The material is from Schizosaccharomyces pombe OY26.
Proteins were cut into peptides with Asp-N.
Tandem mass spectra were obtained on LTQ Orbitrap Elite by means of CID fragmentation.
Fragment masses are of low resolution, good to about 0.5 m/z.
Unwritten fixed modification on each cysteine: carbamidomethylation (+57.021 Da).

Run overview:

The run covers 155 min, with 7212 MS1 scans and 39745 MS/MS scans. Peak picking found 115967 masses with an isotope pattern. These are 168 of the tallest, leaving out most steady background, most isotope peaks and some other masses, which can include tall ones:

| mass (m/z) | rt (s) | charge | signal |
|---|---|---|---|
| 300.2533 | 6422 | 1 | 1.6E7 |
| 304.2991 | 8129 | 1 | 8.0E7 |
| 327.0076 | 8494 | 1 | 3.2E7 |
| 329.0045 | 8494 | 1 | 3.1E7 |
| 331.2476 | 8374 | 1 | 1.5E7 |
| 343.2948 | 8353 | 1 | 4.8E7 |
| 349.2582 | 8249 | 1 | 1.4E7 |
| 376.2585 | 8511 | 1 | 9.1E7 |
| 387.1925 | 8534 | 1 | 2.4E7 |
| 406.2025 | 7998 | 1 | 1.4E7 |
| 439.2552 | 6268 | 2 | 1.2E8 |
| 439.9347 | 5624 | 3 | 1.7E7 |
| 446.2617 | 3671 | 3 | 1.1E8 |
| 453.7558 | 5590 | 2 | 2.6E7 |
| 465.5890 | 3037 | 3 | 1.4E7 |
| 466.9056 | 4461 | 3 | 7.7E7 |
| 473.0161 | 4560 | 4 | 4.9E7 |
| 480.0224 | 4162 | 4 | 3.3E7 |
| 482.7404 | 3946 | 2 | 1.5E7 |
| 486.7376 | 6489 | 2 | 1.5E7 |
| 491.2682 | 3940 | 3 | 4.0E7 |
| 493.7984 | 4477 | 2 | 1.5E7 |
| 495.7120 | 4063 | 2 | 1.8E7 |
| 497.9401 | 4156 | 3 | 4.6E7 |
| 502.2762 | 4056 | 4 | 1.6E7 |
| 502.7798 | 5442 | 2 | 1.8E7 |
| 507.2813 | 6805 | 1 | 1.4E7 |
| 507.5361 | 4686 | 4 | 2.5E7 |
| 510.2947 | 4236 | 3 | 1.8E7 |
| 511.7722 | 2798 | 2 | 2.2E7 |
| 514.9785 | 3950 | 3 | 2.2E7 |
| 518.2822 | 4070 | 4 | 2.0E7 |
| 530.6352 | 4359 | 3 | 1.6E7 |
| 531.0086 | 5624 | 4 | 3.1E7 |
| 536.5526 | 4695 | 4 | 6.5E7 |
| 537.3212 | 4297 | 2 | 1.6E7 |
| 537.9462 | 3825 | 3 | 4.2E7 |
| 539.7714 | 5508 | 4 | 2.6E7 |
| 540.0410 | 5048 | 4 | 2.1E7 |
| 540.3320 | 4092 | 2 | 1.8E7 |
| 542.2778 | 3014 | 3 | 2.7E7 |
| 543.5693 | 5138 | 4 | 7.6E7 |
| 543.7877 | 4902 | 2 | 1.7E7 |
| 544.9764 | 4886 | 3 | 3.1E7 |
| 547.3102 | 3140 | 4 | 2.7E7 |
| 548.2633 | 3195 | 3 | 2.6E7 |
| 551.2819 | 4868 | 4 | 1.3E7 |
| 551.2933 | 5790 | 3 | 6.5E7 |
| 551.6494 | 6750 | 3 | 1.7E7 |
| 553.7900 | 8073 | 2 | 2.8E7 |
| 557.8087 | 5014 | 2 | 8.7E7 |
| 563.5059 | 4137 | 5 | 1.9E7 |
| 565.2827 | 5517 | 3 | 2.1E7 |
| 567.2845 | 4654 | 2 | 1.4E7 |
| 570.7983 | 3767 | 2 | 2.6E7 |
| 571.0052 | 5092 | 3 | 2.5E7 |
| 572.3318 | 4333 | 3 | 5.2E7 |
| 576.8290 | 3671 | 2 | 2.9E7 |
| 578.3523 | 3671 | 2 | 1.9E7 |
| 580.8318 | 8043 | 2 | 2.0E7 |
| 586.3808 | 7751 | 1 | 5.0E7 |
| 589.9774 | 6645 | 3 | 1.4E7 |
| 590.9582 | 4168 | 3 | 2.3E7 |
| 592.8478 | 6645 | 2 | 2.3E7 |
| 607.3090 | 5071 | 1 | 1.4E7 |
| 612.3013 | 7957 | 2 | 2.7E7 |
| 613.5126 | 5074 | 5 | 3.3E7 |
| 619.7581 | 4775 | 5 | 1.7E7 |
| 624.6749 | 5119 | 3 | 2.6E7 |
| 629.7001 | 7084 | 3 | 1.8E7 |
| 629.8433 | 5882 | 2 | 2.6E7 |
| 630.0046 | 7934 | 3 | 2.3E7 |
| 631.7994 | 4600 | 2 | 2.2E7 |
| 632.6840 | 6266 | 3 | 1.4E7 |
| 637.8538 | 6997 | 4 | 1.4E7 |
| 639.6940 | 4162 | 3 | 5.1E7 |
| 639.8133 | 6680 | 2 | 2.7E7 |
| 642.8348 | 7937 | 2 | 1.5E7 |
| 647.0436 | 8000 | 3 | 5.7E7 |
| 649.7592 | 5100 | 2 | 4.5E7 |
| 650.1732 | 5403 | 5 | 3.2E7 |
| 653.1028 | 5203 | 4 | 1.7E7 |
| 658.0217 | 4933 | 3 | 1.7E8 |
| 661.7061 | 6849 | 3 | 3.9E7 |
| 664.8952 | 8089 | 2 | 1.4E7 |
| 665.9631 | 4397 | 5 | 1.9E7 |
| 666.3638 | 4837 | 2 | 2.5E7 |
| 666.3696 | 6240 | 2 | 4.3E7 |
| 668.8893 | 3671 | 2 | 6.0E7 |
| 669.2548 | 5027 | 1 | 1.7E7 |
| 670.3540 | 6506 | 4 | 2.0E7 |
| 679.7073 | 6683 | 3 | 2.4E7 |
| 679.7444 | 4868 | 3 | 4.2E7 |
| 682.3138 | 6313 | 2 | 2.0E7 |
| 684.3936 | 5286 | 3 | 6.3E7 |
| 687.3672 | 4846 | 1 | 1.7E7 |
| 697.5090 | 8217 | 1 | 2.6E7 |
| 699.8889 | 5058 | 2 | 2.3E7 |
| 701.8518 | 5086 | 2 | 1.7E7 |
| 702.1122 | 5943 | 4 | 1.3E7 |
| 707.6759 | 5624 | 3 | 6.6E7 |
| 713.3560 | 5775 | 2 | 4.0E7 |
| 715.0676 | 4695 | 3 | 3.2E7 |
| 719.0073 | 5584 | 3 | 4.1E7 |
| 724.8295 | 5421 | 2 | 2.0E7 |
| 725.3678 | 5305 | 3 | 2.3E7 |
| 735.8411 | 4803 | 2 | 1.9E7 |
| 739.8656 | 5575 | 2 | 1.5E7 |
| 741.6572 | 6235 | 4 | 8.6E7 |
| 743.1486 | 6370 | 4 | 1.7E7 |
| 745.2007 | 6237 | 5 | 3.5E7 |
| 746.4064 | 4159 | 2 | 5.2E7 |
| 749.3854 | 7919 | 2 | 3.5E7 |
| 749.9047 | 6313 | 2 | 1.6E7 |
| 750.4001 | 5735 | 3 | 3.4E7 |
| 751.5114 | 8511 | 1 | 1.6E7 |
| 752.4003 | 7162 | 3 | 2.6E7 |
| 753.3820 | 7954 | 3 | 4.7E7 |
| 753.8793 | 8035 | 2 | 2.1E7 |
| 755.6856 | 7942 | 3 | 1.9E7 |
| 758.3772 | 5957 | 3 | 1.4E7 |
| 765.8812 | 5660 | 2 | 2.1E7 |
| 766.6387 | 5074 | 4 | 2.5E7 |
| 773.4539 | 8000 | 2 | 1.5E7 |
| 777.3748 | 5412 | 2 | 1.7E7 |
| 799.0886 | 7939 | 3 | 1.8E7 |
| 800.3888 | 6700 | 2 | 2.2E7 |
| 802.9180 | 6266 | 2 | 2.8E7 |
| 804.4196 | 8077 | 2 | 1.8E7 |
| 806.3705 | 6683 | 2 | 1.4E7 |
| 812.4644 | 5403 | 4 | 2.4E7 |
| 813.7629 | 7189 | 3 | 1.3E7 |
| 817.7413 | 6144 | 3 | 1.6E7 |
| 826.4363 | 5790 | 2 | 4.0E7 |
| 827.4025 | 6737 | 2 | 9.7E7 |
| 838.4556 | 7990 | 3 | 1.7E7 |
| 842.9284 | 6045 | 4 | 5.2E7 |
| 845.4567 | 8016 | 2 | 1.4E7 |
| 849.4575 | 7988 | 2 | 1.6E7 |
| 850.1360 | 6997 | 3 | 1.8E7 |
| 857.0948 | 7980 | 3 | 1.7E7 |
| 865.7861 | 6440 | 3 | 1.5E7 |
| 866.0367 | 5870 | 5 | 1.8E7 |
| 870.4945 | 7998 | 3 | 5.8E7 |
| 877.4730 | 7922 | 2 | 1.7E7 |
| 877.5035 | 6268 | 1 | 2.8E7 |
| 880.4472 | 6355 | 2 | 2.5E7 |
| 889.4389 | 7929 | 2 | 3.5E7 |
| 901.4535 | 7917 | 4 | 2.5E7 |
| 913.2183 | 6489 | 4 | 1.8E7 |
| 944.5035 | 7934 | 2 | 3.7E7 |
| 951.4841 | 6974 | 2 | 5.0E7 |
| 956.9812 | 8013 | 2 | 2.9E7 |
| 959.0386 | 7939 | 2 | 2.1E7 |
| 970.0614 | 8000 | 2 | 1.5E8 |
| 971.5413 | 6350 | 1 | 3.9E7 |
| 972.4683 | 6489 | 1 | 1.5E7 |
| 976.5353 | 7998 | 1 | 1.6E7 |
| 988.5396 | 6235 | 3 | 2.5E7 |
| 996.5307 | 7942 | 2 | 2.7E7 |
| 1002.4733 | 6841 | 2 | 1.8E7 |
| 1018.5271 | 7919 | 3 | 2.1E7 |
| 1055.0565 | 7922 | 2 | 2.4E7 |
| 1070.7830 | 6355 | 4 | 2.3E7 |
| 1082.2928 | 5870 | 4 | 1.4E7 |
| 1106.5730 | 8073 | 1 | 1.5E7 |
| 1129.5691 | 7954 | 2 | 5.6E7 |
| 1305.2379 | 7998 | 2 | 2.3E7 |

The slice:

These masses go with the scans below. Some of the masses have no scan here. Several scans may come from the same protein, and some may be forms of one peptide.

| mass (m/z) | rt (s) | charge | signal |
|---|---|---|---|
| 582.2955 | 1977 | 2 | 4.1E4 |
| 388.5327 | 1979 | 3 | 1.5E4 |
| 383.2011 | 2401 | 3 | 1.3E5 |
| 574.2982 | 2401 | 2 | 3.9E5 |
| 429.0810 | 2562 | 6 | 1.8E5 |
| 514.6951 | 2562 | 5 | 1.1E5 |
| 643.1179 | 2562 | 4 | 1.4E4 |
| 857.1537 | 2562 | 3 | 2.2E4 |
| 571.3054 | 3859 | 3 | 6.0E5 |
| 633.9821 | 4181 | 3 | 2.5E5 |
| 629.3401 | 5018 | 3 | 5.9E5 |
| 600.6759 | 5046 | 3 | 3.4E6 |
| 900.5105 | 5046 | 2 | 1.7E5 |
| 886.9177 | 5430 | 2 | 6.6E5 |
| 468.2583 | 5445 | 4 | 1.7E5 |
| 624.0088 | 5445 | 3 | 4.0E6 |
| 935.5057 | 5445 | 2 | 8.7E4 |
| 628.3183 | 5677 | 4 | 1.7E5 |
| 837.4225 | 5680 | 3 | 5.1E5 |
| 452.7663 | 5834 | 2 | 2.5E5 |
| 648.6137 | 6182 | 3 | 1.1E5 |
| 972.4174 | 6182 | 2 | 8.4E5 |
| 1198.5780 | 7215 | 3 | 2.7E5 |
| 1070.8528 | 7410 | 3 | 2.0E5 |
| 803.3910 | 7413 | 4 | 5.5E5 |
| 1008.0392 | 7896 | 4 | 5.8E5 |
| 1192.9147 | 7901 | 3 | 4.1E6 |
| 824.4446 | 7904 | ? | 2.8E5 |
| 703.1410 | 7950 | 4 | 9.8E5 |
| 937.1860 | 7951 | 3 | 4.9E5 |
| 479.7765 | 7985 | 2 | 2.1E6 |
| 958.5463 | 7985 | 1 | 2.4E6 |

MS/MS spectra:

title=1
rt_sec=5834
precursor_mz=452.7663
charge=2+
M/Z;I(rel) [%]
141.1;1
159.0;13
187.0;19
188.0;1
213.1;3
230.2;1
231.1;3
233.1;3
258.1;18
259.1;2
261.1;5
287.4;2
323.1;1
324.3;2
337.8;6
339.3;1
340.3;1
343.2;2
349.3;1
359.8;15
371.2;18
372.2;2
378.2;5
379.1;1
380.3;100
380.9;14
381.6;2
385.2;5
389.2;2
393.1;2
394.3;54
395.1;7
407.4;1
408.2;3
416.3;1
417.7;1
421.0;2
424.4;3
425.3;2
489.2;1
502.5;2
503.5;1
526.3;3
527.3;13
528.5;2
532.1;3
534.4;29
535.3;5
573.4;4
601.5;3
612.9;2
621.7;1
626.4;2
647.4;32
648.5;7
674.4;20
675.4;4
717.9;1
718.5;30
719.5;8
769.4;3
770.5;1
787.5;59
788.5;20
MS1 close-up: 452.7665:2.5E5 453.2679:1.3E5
Top candidate: DAALRFIV (prob. 0.99)
Source protein: Fatty acid synthase subunit beta (fas1, Q9UUG0)
Assigned peaks:
  159.0 a2
  187.0 b2
  231.1 y2
  258.1 b3
  343.2 a4
  359.8 y6(2+)
  371.2 b4
  372.2 b4 13C
  378.2 y3
  379.1 y3 13C
  394.3 b7(2+)
  527.3 b5
  528.5 b5 13C
  534.4 y4
  535.3 y4 13C
  647.4 y5
  648.5 y5 13C
  674.4 b6
  675.4 b6 13C
  718.5 y6
  719.5 y6 13C
  769.4 b7-18
  787.5 b7
  788.5 b7 13C

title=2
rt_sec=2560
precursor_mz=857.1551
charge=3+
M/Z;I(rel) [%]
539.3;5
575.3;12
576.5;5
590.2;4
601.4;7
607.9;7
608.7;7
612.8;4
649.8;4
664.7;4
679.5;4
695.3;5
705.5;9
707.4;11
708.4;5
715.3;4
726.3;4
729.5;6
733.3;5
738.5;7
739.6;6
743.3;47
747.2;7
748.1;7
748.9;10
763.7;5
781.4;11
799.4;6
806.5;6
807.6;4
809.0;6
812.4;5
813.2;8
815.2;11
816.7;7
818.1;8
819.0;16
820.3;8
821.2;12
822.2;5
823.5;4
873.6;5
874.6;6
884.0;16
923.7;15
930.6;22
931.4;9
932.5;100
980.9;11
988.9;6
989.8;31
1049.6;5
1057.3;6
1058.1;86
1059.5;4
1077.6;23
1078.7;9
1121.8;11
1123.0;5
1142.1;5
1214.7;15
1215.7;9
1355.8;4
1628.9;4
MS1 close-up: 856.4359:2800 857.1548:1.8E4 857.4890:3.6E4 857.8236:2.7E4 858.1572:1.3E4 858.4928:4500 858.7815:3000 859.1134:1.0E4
Top candidate: DIVKHNPHSITIHFGGSKGKKIR (prob. 0.99)
Source protein: Fatty acid synthase subunit beta (fas1, Q9UUG0)
Assigned peaks:
  539.3 y10(2+)
  575.3 b5-18
  576.5 b5-18 13C
  601.4 y5
  607.9 y11(2+)
  705.5 y19(3+)
  707.4 b6
  708.4 b6 13C
  729.5 y6
  747.2 b13(2+)
  781.4 y21(3+)
  815.2 y15(2+)
  816.7 y7
  819.0 y22(3+)
  820.3 b14(2+)
  873.6 y8
  884.0 y16(2+)
  930.6 y9
  931.4 y9 13C
  932.5 y17(2+)
  1077.6 y10 or b20(2+)
  1121.8 y20(2+)
  1214.7 y11
  1215.7 y11 13C
  1355.8 b12
  1628.9 y15

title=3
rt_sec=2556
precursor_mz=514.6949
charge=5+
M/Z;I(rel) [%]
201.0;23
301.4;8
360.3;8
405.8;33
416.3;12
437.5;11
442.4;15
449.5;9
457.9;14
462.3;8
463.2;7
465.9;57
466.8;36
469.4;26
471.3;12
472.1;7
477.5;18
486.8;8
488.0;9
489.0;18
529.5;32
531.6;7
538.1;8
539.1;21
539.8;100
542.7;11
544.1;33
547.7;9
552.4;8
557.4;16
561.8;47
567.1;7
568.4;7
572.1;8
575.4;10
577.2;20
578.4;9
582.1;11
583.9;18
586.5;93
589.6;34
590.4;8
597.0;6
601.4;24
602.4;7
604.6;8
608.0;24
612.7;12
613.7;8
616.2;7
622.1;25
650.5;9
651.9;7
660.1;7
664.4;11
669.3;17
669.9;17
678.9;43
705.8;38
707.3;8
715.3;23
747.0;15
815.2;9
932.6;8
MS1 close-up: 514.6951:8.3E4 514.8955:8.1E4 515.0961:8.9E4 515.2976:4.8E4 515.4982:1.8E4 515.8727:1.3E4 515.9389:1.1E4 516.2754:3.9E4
The same neutral mass as scan 2, in a different charge state and at about the same time. Shared peaks include that scan's b6, b13(2+), y5, y11(2+), y15(2+) and y19(3+).
Top candidate: DIVKHNPHSITIHFGGSKGKKIR (prob. 0.99)
Source protein: Fatty acid synthase subunit beta (fas1, Q9UUG0)
Assigned peaks:
  301.4 y5(2+)
  405.8 y11(3+)
  416.3 y3
  437.5 y8(2+) or y12-18(3+)
  465.9 y9(2+)
  471.3 b8(2+) or y13-18(3+)
  544.1 y15(3+) or y4
  575.4 b5-18
  589.6 y16(3+)
  601.4 y5
  602.4 y5 13C
  608.0 y11(2+)
  622.1 b11(2+) or y17(3+)
  664.4 y12(2+)
  705.8 y19(3+)
  707.3 b6
  715.3 y13(2+)
  747.0 b13(2+)
  815.2 y15(2+)

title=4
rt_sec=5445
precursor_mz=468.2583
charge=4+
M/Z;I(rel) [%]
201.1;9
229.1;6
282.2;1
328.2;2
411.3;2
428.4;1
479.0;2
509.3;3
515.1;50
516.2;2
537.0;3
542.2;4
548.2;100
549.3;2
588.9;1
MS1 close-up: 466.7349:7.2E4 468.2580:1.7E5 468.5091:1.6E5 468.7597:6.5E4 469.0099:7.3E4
Top candidate: DLVFLRGLTMQNAVHR (prob. 0.90)
Source protein: Fatty acid synthase subunit beta (fas1, Q9UUG0)
Assigned peaks:
  201.1 a2
  229.1 b2
  411.3 y3
  515.1 y13(3+)
  548.2 y14(3+)

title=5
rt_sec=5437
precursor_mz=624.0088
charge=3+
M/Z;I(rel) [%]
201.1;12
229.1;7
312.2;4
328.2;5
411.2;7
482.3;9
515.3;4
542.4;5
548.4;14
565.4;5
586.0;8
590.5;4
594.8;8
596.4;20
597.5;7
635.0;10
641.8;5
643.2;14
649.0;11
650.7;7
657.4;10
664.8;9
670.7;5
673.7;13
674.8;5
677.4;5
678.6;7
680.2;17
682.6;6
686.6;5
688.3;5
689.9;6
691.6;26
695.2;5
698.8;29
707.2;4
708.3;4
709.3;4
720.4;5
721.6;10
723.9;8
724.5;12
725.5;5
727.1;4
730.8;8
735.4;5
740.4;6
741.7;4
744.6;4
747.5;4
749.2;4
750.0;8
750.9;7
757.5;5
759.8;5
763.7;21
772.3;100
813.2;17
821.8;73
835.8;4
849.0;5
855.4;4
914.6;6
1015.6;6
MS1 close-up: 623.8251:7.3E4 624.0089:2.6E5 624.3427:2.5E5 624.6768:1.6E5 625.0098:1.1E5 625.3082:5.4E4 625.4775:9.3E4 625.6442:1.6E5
The same neutral mass as scan 4, in a different charge state and at about the same time. Recurring here: scan 4's b2, y3 and y14(3+).
Top candidate: DLVFLRGLTMQNAVHR (prob. 0.99)
Source protein: Fatty acid synthase subunit beta (fas1, Q9UUG0)
Assigned peaks:
  201.1 a2
  229.1 b2
  312.2 y2
  328.2 b3
  411.2 y3
  482.3 y4
  548.4 y14(3+)
  586.0 y15(3+)
  596.4 y5
  597.5 y5 13C
  641.8 y11(2+)
  695.2 b12(2+)
  698.8 y12(2+)
  721.6 b13-18(2+)
  724.5 y6
  725.5 y6 13C
  730.8 b13(2+)
  744.6 b6
  772.3 y13(2+)
  821.8 y14(2+)
  855.4 y7
  914.6 b8
  1015.6 b9

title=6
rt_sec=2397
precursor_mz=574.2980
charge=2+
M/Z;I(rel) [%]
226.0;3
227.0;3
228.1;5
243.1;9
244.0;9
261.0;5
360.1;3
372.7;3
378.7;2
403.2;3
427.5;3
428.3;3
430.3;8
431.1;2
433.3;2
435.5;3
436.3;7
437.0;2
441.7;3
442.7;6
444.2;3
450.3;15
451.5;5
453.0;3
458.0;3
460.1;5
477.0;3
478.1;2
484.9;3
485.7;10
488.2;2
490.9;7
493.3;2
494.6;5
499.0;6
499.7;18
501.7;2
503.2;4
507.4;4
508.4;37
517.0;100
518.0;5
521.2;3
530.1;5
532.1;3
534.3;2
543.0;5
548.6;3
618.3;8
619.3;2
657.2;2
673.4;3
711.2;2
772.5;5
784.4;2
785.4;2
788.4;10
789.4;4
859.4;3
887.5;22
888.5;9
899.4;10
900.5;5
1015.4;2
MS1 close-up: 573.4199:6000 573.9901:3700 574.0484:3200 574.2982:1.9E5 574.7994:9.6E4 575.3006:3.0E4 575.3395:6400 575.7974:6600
Top candidate: DMRSKGLVQN (prob. 0.99)
Source protein: Fatty acid synthase subunit beta (fas1, Q9UUG0)
Assigned peaks:
  243.1 y2-18
  261.0 y2
  360.1 y3
  403.2 b3
  499.7 b9-17(2+) or b9-18(2+)
  508.4 b9(2+)
  517.0 y9(2+)
  618.3 b5
  619.3 b5 13C
  788.4 b7
  789.4 b7 13C
  859.4 a8
  887.5 b8
  888.5 b8 13C

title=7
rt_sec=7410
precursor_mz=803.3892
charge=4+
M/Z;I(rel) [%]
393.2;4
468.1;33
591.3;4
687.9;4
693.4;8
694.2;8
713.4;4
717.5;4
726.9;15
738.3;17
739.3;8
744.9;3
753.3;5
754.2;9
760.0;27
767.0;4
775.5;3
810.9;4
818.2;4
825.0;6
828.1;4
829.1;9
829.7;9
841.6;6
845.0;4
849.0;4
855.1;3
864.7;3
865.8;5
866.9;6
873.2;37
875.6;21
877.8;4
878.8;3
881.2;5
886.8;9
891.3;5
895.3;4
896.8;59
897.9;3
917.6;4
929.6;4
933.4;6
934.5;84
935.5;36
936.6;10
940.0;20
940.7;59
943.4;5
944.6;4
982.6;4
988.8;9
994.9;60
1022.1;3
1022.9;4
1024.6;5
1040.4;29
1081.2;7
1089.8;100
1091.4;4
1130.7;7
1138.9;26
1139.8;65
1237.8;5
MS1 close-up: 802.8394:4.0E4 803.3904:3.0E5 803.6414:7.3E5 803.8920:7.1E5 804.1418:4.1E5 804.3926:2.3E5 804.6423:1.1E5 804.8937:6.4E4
Top candidate: DNYMAMAYEKLMEDGTSKVVPVFETITK (prob. 0.99)
Source protein: Fatty acid synthase subunit beta (fas1, Q9UUG0)
Assigned peaks:
  393.2 b3
  468.1 y8(2+)
  591.3 y5
  726.9 b19(3+)
  738.3 y6
  739.3 y6 13C
  760.0 b20(3+)
  810.9 y15(2+)
  829.1 y22(3+)
  875.6 y16(2+)
  896.8 y24(3+)
  934.5 y8
  935.5 y8 13C
  994.9 y26(3+)
  1040.4 b18(2+)
  1089.8 b19(2+)
  1138.9 b20(2+)

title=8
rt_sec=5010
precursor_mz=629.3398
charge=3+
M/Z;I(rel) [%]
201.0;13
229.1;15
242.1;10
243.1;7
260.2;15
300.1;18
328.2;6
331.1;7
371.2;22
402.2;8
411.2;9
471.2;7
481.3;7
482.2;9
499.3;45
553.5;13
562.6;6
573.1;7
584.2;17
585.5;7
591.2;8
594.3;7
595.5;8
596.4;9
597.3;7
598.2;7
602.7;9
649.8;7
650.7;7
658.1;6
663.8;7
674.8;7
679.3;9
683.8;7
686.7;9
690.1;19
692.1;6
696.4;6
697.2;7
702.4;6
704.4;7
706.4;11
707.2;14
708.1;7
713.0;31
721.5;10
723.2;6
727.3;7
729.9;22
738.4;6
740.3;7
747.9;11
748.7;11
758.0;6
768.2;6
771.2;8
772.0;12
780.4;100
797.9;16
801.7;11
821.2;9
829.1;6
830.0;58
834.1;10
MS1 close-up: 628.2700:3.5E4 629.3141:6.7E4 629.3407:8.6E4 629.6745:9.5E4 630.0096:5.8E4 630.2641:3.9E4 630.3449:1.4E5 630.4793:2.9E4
Relative to scan 5, this peptide measures about 15.99 Da heavier. Recurring here: that scan's b2, b3, y3, y4 and y5. Moved by the same mass, divided by the ion's charge: scan 5's b13(2+) to 738.4, y11(2+) to 649.8, y13(2+) to 780.4, y14(3+) to 553.5, y15(3+) to 591.2.
Top candidate: DLVFLRGLTM[+15.9949]QNAVHR (prob. 0.99)
Source protein: Fatty acid synthase subunit beta (fas1, Q9UUG0)
Assigned peaks:
  201.0 a2
  229.1 b2
  328.2 b3
  411.2 y3
  482.2 y4
  499.3 b9-18(2+)
  553.5 y14(3+)
  591.2 y15(3+)
  596.4 y5
  649.8 y11(2+)
  706.4 y12(2+) or y6-18
  738.4 b13(2+)
  780.4 y13(2+)

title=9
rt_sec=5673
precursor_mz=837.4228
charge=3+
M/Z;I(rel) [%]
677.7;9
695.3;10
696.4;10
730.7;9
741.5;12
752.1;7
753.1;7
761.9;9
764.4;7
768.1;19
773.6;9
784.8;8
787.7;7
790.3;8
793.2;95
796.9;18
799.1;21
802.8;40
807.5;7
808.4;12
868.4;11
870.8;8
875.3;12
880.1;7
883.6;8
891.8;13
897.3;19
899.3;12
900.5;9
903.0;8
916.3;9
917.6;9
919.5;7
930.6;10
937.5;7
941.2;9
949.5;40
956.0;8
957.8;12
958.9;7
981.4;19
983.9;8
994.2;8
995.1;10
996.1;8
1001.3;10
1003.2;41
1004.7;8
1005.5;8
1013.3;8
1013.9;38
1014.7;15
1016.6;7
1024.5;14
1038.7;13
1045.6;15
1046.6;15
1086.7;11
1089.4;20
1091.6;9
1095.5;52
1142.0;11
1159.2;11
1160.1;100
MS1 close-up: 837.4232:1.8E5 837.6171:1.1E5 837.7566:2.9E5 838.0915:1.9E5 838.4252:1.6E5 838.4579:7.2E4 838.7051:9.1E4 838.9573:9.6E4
Top candidate: DLTGSQRIKKILQNWDEYESS (prob. 0.90)
Source protein: Fatty acid synthase subunit beta (fas1, Q9UUG0)
Assigned peaks:
  677.7 b12(2+)
  741.5 b13(2+)
  802.8 b20(3+)
  891.8 b15(2+)
  949.5 b16(2+)
  1013.9 b17(2+)
  1095.5 b18(2+)

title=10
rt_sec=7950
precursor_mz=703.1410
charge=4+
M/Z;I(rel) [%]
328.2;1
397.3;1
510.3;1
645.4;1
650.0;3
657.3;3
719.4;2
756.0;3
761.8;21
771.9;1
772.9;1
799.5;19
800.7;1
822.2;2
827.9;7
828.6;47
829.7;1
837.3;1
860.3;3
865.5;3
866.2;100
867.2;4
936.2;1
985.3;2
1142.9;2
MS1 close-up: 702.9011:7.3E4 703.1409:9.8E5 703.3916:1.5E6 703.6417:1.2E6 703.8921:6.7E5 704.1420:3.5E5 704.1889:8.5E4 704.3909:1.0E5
Top candidate: DVLSIEALVDLVFLRGLTMQNAVHR (prob. 0.90)
Source protein: Fatty acid synthase subunit beta (fas1, Q9UUG0)
Assigned peaks:
  328.2 b3
  657.3 b6
  761.8 y20(3+)
  799.5 y21(3+)
  828.6 y22(3+)
  866.2 y23(3+)
  985.3 y17(2+)

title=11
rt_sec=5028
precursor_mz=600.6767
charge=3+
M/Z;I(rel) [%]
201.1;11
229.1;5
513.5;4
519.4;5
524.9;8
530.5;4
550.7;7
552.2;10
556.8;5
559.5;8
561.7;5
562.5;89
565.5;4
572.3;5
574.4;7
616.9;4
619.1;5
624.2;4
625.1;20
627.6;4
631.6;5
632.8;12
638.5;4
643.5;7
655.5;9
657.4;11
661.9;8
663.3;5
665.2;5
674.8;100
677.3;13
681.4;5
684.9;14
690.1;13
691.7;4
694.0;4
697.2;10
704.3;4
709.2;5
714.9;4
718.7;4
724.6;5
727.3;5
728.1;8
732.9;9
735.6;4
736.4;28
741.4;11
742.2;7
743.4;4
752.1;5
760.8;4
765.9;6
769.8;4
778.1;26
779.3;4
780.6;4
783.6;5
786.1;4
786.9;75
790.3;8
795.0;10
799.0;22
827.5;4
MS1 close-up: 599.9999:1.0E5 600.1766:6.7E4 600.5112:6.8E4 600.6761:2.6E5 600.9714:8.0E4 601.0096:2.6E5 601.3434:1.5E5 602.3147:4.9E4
Top candidate: DLTGSQRIKKILQNW (prob. 0.80); alternatively anything else (prob. 0.20)
Source protein: Fatty acid synthase subunit beta (fas1, Q9UUG0), if the peptide is right
Assigned peaks:
  201.1 a2
  229.1 b2
  524.9 y13(3+)
  562.5 y14(3+)
  677.3 b12(2+)
  732.9 b13-17(2+) or b13-18(2+)
  736.4 y12(2+)
  741.4 b13(2+)
  786.9 y13(2+)

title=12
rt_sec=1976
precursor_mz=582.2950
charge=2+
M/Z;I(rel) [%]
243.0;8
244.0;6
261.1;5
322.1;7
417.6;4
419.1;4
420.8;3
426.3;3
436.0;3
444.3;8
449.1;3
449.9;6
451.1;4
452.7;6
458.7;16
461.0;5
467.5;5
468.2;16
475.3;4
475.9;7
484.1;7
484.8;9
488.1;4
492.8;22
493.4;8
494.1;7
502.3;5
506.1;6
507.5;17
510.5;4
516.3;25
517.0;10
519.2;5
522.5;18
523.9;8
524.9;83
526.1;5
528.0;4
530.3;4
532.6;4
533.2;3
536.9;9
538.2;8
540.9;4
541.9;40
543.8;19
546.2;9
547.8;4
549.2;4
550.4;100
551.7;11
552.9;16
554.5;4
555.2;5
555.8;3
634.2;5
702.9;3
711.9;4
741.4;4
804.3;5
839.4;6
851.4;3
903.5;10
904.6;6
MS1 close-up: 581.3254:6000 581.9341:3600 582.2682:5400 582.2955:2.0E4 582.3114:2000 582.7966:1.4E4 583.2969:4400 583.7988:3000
Relative to scan 6, this peptide measures about 15.99 Da heavier. Shared peaks include scan 6's y2. Moved by the same mass, divided by the ion's charge: scan 6's b3 to 419.1, b5 to 634.2, b7 to 804.3, b8 to 903.5, y9(2+) to 524.9.
Top candidate: DM[+15.9949]RSKGLVQN (prob. 0.99)
Source protein: Fatty acid synthase subunit beta (fas1, Q9UUG0)
Assigned peaks:
  261.1 y2
  419.1 b3
  506.1 b4
  524.9 y9(2+)
  530.3 y5
  634.2 b5
  804.3 b7
  903.5 b8
  904.6 b8 13C

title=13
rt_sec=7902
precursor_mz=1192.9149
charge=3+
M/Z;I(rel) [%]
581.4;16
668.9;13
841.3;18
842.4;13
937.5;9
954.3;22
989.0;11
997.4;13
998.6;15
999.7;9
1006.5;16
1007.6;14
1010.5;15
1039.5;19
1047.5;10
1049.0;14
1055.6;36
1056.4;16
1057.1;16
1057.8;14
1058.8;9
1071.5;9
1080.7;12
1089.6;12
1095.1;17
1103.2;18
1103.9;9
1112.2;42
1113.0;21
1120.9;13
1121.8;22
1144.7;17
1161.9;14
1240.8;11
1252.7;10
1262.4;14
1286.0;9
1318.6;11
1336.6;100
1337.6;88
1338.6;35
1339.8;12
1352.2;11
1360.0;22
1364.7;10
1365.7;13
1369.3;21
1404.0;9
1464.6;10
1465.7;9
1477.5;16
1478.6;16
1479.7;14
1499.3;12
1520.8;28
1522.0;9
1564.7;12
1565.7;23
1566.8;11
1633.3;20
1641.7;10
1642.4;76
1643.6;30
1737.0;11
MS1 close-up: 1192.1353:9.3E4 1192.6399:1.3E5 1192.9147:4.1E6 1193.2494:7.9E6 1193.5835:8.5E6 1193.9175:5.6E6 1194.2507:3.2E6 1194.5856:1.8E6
Top candidate: DSTSFSFTHPSGLLSATQFTQPALTLMEKSAFE (prob. 0.90)
Source protein: Fatty acid synthase subunit beta (fas1, Q9UUG0)
Assigned peaks:
  581.4 y5
  668.9 y12(2+)
  841.3 y7
  954.3 y8
  1006.5 b19(2+)
  1010.5 b9
  1055.6 y9
  1056.4 y9 13C
  1057.1 b20(2+)
  1071.5 b30(3+)
  1095.1 b31(3+)
  1112.2 b21-18(2+)
  1120.9 b21(2+)
  1252.7 b24-18(2+)
  1318.6 y12-18
  1336.6 y12
  1337.6 y12 13C
  1364.7 b13
  1464.6 y13
  1465.7 y13 13C
  1477.5 b14
  1478.6 b14 13C
  1564.7 b15
  1565.7 y14
  1566.8 y14 13C
  1641.7 b31(2+)

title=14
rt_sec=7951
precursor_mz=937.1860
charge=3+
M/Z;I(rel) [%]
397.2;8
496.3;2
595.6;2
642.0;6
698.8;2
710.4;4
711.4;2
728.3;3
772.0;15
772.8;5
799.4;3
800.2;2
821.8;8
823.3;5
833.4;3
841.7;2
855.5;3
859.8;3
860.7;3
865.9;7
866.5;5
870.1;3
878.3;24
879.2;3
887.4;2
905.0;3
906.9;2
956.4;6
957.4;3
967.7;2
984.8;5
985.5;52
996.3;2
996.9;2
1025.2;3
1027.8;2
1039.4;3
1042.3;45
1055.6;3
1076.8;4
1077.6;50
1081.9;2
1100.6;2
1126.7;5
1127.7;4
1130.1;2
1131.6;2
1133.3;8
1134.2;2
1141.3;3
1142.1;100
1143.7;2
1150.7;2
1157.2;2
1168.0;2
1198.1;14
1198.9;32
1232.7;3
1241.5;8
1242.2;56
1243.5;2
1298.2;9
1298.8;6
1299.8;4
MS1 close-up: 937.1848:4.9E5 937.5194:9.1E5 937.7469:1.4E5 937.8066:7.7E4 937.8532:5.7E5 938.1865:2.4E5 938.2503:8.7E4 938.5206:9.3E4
Compared with scan 5, the neutral mass is about 939.53 Da heavier. The peaks in common include that scan's y7, y13(2+) and y14(2+).
Top candidate: DVLSIEALVDLVFLRGLTMQNAVHR (prob. 0.99)
Source protein: Fatty acid synthase subunit beta (fas1, Q9UUG0)
Assigned peaks:
  397.2 b4-18
  710.4 b7-18
  711.4 b7-18 13C
  728.3 b7
  772.0 y13(2+)
  821.8 y14(2+)
  855.5 y7
  878.3 y15(2+)
  956.4 y8
  957.4 y8 13C
  985.5 y17(2+)
  1055.6 b10
  1077.6 y19(2+)
  1126.7 y10
  1127.7 y10 13C
  1150.7 b11-18
  1198.1 y21(2+)
  1241.5 y22(2+) or b23-17(2+)
  1298.2 y23(2+)

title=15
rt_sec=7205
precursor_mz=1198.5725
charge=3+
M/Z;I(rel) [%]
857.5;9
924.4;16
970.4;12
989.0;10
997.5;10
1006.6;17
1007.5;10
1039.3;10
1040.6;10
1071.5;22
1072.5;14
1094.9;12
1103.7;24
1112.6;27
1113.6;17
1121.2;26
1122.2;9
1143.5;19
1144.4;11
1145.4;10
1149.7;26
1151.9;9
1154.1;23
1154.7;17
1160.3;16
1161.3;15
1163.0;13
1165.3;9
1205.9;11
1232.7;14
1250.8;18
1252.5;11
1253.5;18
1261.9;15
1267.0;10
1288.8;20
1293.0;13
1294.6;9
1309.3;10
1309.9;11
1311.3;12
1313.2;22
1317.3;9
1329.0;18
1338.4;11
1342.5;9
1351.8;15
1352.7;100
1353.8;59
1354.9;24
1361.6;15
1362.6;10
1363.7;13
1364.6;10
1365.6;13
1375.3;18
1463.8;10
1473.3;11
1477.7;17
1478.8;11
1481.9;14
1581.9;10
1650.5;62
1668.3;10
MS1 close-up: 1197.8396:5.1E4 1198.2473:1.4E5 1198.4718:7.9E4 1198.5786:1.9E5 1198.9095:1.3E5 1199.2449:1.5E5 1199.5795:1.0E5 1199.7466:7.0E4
Top candidate: DSTSFSFTHPSGLLSATQ[+0.9840]FTQPALTLM[+15.9949]EKSAFE (prob. 0.40); alternatively DSTSFSFTHPSGLLSATQFTQ[+0.9840]PALTLM[+15.9949]EKSAFE (prob. 0.30); alternatively anything else (prob. 0.30)
The fragments leave the site open.
Source protein: Fatty acid synthase subunit beta (fas1, Q9UUG0), if the peptide is right
Assigned peaks under the best match:
  857.5 y7
  970.4 y8
  1071.5 y9
  1072.5 y9 13C
  1293.0 y24(2+)
  1352.7 y12
  1353.8 y12 13C
  1477.7 b14
  1478.8 b14 13C
  1581.9 y14
  1650.5 b31(2+)

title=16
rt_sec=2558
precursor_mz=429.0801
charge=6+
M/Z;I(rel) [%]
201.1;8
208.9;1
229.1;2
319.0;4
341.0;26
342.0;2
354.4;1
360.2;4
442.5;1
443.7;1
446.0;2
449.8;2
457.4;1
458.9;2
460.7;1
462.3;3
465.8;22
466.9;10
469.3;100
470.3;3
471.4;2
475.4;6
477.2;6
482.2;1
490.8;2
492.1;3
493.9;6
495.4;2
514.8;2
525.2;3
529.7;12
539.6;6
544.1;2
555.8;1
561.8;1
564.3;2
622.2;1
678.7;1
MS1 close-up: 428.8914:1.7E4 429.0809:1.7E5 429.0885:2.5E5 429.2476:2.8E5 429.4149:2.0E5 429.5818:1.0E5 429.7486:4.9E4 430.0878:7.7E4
Top candidate: DIVKHNPHSITIHFGGSKGKKIR (prob. 0.99)
Source protein: Fatty acid synthase subunit beta (fas1, Q9UUG0)
Assigned peaks:
  201.1 a2
  465.8 y9(2+)
  539.6 y10(2+)

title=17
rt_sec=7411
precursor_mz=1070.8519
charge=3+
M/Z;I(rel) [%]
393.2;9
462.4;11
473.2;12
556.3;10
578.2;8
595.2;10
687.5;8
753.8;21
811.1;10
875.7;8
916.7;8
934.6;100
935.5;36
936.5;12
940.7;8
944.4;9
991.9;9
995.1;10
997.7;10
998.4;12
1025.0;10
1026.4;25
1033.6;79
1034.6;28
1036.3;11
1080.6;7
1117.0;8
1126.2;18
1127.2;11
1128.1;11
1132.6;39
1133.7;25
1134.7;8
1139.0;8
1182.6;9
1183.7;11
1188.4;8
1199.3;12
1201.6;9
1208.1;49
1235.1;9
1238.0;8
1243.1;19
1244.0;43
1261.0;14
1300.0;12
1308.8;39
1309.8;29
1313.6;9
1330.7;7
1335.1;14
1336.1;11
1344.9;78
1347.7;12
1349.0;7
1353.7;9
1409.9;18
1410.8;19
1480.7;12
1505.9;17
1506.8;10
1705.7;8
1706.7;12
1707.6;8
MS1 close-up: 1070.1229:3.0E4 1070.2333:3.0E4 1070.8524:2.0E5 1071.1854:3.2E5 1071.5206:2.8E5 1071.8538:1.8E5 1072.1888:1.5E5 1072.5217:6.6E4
Same neutral mass as scan 7, at another charge and at about the same time. The peaks in common include scan 7's b3, b20(2+), y8, y15(2+) and y16(2+).
Top candidate: DNYMAMAYEKLMEDGTSKVVPVFETITK (prob. 0.99)
Source protein: Fatty acid synthase subunit beta (fas1, Q9UUG0)
Assigned peaks:
  393.2 b3
  462.4 y4
  595.2 b5
  753.8 y14(2+) or b20-18(3+)
  811.1 y15(2+)
  875.7 y16(2+)
  916.7 y8-18
  934.6 y8
  935.5 y8 13C
  997.7 y18(2+)
  1033.6 y9
  1034.6 y9 13C
  1080.6 b19-18(2+)
  1126.2 y20(2+)
  1132.6 y10
  1133.7 y10 13C
  1139.0 b20(2+)
  1243.1 y22(2+)
  1261.0 y11
  1308.8 y23(2+)
  1313.6 b11-17
  1330.7 b11
  1347.7 y12
  1409.9 y25(2+)
  1505.9 y14
  1506.8 y14 13C
  1705.7 b14

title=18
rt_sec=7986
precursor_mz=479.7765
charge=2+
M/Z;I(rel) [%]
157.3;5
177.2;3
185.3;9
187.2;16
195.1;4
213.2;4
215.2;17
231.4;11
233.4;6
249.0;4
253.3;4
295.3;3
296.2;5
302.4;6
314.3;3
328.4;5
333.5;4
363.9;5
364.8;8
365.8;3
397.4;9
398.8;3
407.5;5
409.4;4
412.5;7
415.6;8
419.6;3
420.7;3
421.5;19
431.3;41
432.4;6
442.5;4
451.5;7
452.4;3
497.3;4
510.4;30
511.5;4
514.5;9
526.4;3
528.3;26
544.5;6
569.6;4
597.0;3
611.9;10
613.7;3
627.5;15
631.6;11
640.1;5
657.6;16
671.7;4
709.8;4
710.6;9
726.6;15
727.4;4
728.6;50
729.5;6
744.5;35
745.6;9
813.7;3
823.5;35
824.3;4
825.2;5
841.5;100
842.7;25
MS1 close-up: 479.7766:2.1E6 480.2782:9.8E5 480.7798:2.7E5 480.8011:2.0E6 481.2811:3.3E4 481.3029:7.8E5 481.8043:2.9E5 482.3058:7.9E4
Top candidate: DVLSIEALV (prob. 0.99)
Source protein: Fatty acid synthase subunit beta (fas1, Q9UUG0)
Assigned peaks:
  187.2 a2
  213.2 y2-18
  215.2 b2
  231.4 y2
  302.4 y3
  328.4 b3
  397.4 b4-18
  415.6 b4
  431.3 y4
  432.4 y4 13C
  510.4 b5-18
  511.5 b5-18 13C
  526.4 y5-18
  528.3 b5
  544.5 y5
  631.6 y6
  657.6 b6
  710.6 b7-18
  726.6 y7-18
  728.6 b7
  729.5 b7 13C
  744.5 y7
  745.6 y7 13C
  823.5 b8-18
  841.5 b8

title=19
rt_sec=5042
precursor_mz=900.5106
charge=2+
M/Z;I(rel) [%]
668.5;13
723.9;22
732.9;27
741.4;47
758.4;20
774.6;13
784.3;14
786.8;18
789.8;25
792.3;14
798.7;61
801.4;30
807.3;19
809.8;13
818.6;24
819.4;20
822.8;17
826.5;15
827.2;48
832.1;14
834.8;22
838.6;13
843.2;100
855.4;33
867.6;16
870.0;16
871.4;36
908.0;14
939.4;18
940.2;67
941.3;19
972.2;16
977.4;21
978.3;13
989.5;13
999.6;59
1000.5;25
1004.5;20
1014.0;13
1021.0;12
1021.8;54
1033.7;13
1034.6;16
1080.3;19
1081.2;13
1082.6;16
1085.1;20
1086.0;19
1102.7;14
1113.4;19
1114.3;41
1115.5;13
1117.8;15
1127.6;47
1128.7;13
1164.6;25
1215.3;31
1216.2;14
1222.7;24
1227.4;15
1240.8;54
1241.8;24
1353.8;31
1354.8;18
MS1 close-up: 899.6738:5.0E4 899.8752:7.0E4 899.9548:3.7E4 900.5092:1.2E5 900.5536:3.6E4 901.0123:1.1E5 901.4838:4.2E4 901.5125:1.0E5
Top candidate: DLTGSQRIKKILQNW (prob. 0.99)
Source protein: Fatty acid synthase subunit beta (fas1, Q9UUG0)
Assigned peaks:
  741.4 b7-17 or b13(2+)
  758.4 b7
  798.7 b14(2+)
  801.4 y6
  843.2 y14(2+)
  871.4 b8
  999.6 b9
  1000.5 b9 13C
  1127.6 b10
  1128.7 b10 13C
  1222.7 b11-18
  1240.8 b11
  1241.8 b11 13C
  1353.8 b12
  1354.8 b12 13C

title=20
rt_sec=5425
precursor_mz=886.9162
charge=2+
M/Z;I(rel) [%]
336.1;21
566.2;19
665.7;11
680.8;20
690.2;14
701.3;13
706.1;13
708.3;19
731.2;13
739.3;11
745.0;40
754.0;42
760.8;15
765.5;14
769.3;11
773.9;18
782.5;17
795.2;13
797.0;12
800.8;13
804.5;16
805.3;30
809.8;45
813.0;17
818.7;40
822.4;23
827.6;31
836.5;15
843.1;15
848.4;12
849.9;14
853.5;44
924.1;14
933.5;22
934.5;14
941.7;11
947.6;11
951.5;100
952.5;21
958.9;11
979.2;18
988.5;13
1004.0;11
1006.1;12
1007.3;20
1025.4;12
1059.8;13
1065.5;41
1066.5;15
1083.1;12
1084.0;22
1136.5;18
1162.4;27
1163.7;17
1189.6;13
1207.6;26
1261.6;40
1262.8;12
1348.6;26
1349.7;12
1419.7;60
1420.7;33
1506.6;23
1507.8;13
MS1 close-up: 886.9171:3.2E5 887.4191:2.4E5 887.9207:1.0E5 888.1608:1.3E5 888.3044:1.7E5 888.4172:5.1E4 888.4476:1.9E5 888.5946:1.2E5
Top candidate: DYGMVAANPSRVSASFT (prob. 0.99)
Source protein: Fatty acid synthase subunit beta (fas1, Q9UUG0)
Assigned peaks:
  336.1 b3
  566.2 b5
  690.2 b7-18
  708.3 b7
  754.0 b15(2+)
  805.3 b8-17
  822.4 b8
  827.6 b16(2+)
  933.5 y9-18
  934.5 y9-18 13C
  951.5 y9
  952.5 y9 13C
  1065.5 y10
  1066.5 y10 13C
  1136.5 y11
  1162.4 b11
  1207.6 y12
  1261.6 b12
  1348.6 b13
  1349.7 b13 13C
  1419.7 b14
  1420.7 b14 13C
  1506.6 b15
  1507.8 b15 13C

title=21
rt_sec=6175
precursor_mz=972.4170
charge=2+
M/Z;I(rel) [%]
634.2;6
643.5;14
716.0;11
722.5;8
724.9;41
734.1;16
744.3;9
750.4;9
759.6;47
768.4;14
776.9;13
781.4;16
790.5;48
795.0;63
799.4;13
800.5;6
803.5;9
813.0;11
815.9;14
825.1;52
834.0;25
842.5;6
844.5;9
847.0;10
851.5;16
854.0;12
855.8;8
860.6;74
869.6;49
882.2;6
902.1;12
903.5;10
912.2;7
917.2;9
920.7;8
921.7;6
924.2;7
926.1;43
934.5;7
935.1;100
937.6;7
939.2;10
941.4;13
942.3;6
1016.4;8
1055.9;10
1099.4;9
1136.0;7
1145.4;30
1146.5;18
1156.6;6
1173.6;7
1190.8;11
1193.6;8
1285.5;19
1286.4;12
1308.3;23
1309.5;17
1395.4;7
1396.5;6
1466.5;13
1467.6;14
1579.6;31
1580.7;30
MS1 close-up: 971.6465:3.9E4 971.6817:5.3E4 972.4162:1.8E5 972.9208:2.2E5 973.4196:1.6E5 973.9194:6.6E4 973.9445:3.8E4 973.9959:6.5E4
Top candidate: DCAFAGHSLGEYSALSAMG (prob. 0.99)
Source protein: Fatty acid synthase subunit beta (fas1, Q9UUG0)
Assigned peaks:
  790.5 b15(2+) or y16-18(2+)
  799.4 y8
  800.5 y8 13C
  869.6 b17(2+)
  935.1 b18(2+)
  941.4 b9-18
  1016.4 b10
  1145.4 b11
  1146.5 b11 13C
  1308.3 b12
  1309.5 b12 13C
  1395.4 b13
  1396.5 b13 13C
  1466.5 b14
  1467.6 b14 13C
  1579.6 b15
  1580.7 b15 13C

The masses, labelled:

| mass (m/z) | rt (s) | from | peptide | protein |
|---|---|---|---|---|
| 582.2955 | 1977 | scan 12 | DM[+15.9949]RSKGLVQN | fas1 |
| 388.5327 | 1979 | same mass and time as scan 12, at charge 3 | DM[+15.9949]RSKGLVQN | fas1 |
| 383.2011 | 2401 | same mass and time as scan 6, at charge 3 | DMRSKGLVQN | fas1 |
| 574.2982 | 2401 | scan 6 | DMRSKGLVQN | fas1 |
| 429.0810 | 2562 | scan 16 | DIVKHNPHSITIHFGGSKGKKIR | fas1 |
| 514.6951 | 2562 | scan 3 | DIVKHNPHSITIHFGGSKGKKIR | fas1 |
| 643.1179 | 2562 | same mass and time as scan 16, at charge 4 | DIVKHNPHSITIHFGGSKGKKIR | fas1 |
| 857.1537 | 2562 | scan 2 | DIVKHNPHSITIHFGGSKGKKIR | fas1 |
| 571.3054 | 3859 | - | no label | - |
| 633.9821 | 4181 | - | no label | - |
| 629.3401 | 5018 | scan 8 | DLVFLRGLTM[+15.9949]QNAVHR | fas1 |
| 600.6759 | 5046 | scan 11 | DLTGSQRIKKILQNW (uncertain) | fas1, if the peptide is right |
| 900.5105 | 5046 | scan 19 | DLTGSQRIKKILQNW | fas1 |
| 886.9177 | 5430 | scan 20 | DYGMVAANPSRVSASFT | fas1 |
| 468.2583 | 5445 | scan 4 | DLVFLRGLTMQNAVHR | fas1 |
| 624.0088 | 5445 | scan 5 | DLVFLRGLTMQNAVHR | fas1 |
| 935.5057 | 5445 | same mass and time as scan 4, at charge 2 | DLVFLRGLTMQNAVHR | fas1 |
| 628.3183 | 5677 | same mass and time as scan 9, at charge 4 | DLTGSQRIKKILQNWDEYESS | fas1 |
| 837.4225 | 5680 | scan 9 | DLTGSQRIKKILQNWDEYESS | fas1 |
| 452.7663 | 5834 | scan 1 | DAALRFIV | fas1 |
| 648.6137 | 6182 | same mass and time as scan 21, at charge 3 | DCAFAGHSLGEYSALSAMG | fas1 |
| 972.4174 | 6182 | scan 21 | DCAFAGHSLGEYSALSAMG | fas1 |
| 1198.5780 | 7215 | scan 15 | DSTSFSFTHPSGLLSATQ[+0.9840]FTQPALTLM[+15.9949]EKSAFE (only a guess) | fas1, if the peptide is right |
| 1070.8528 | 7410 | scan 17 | DNYMAMAYEKLMEDGTSKVVPVFETITK | fas1 |
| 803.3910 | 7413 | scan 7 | DNYMAMAYEKLMEDGTSKVVPVFETITK | fas1 |
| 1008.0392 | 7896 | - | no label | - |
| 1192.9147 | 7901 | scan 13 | DSTSFSFTHPSGLLSATQFTQPALTLMEKSAFE | fas1 |
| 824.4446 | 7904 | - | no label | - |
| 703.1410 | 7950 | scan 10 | DVLSIEALVDLVFLRGLTMQNAVHR | fas1 |
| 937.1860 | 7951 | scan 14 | DVLSIEALVDLVFLRGLTMQNAVHR | fas1 |
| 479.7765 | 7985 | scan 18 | DVLSIEALV | fas1 |
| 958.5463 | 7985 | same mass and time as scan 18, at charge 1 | DVLSIEALV | fas1 |

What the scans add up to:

- Scans 1, 2, 3, 4, 5, 6, 7, 8, 9, 10, 12, 13, 14, 16, 17, 18, 19, 20 and 21: 12 peptides of Fatty acid synthase subunit beta (fas1, Q9UUG0). These scans cover residues 1727-1864, 1871-1895 and 2053-2073 of its 2073 residues. Scans 11 and 15 may belong here too.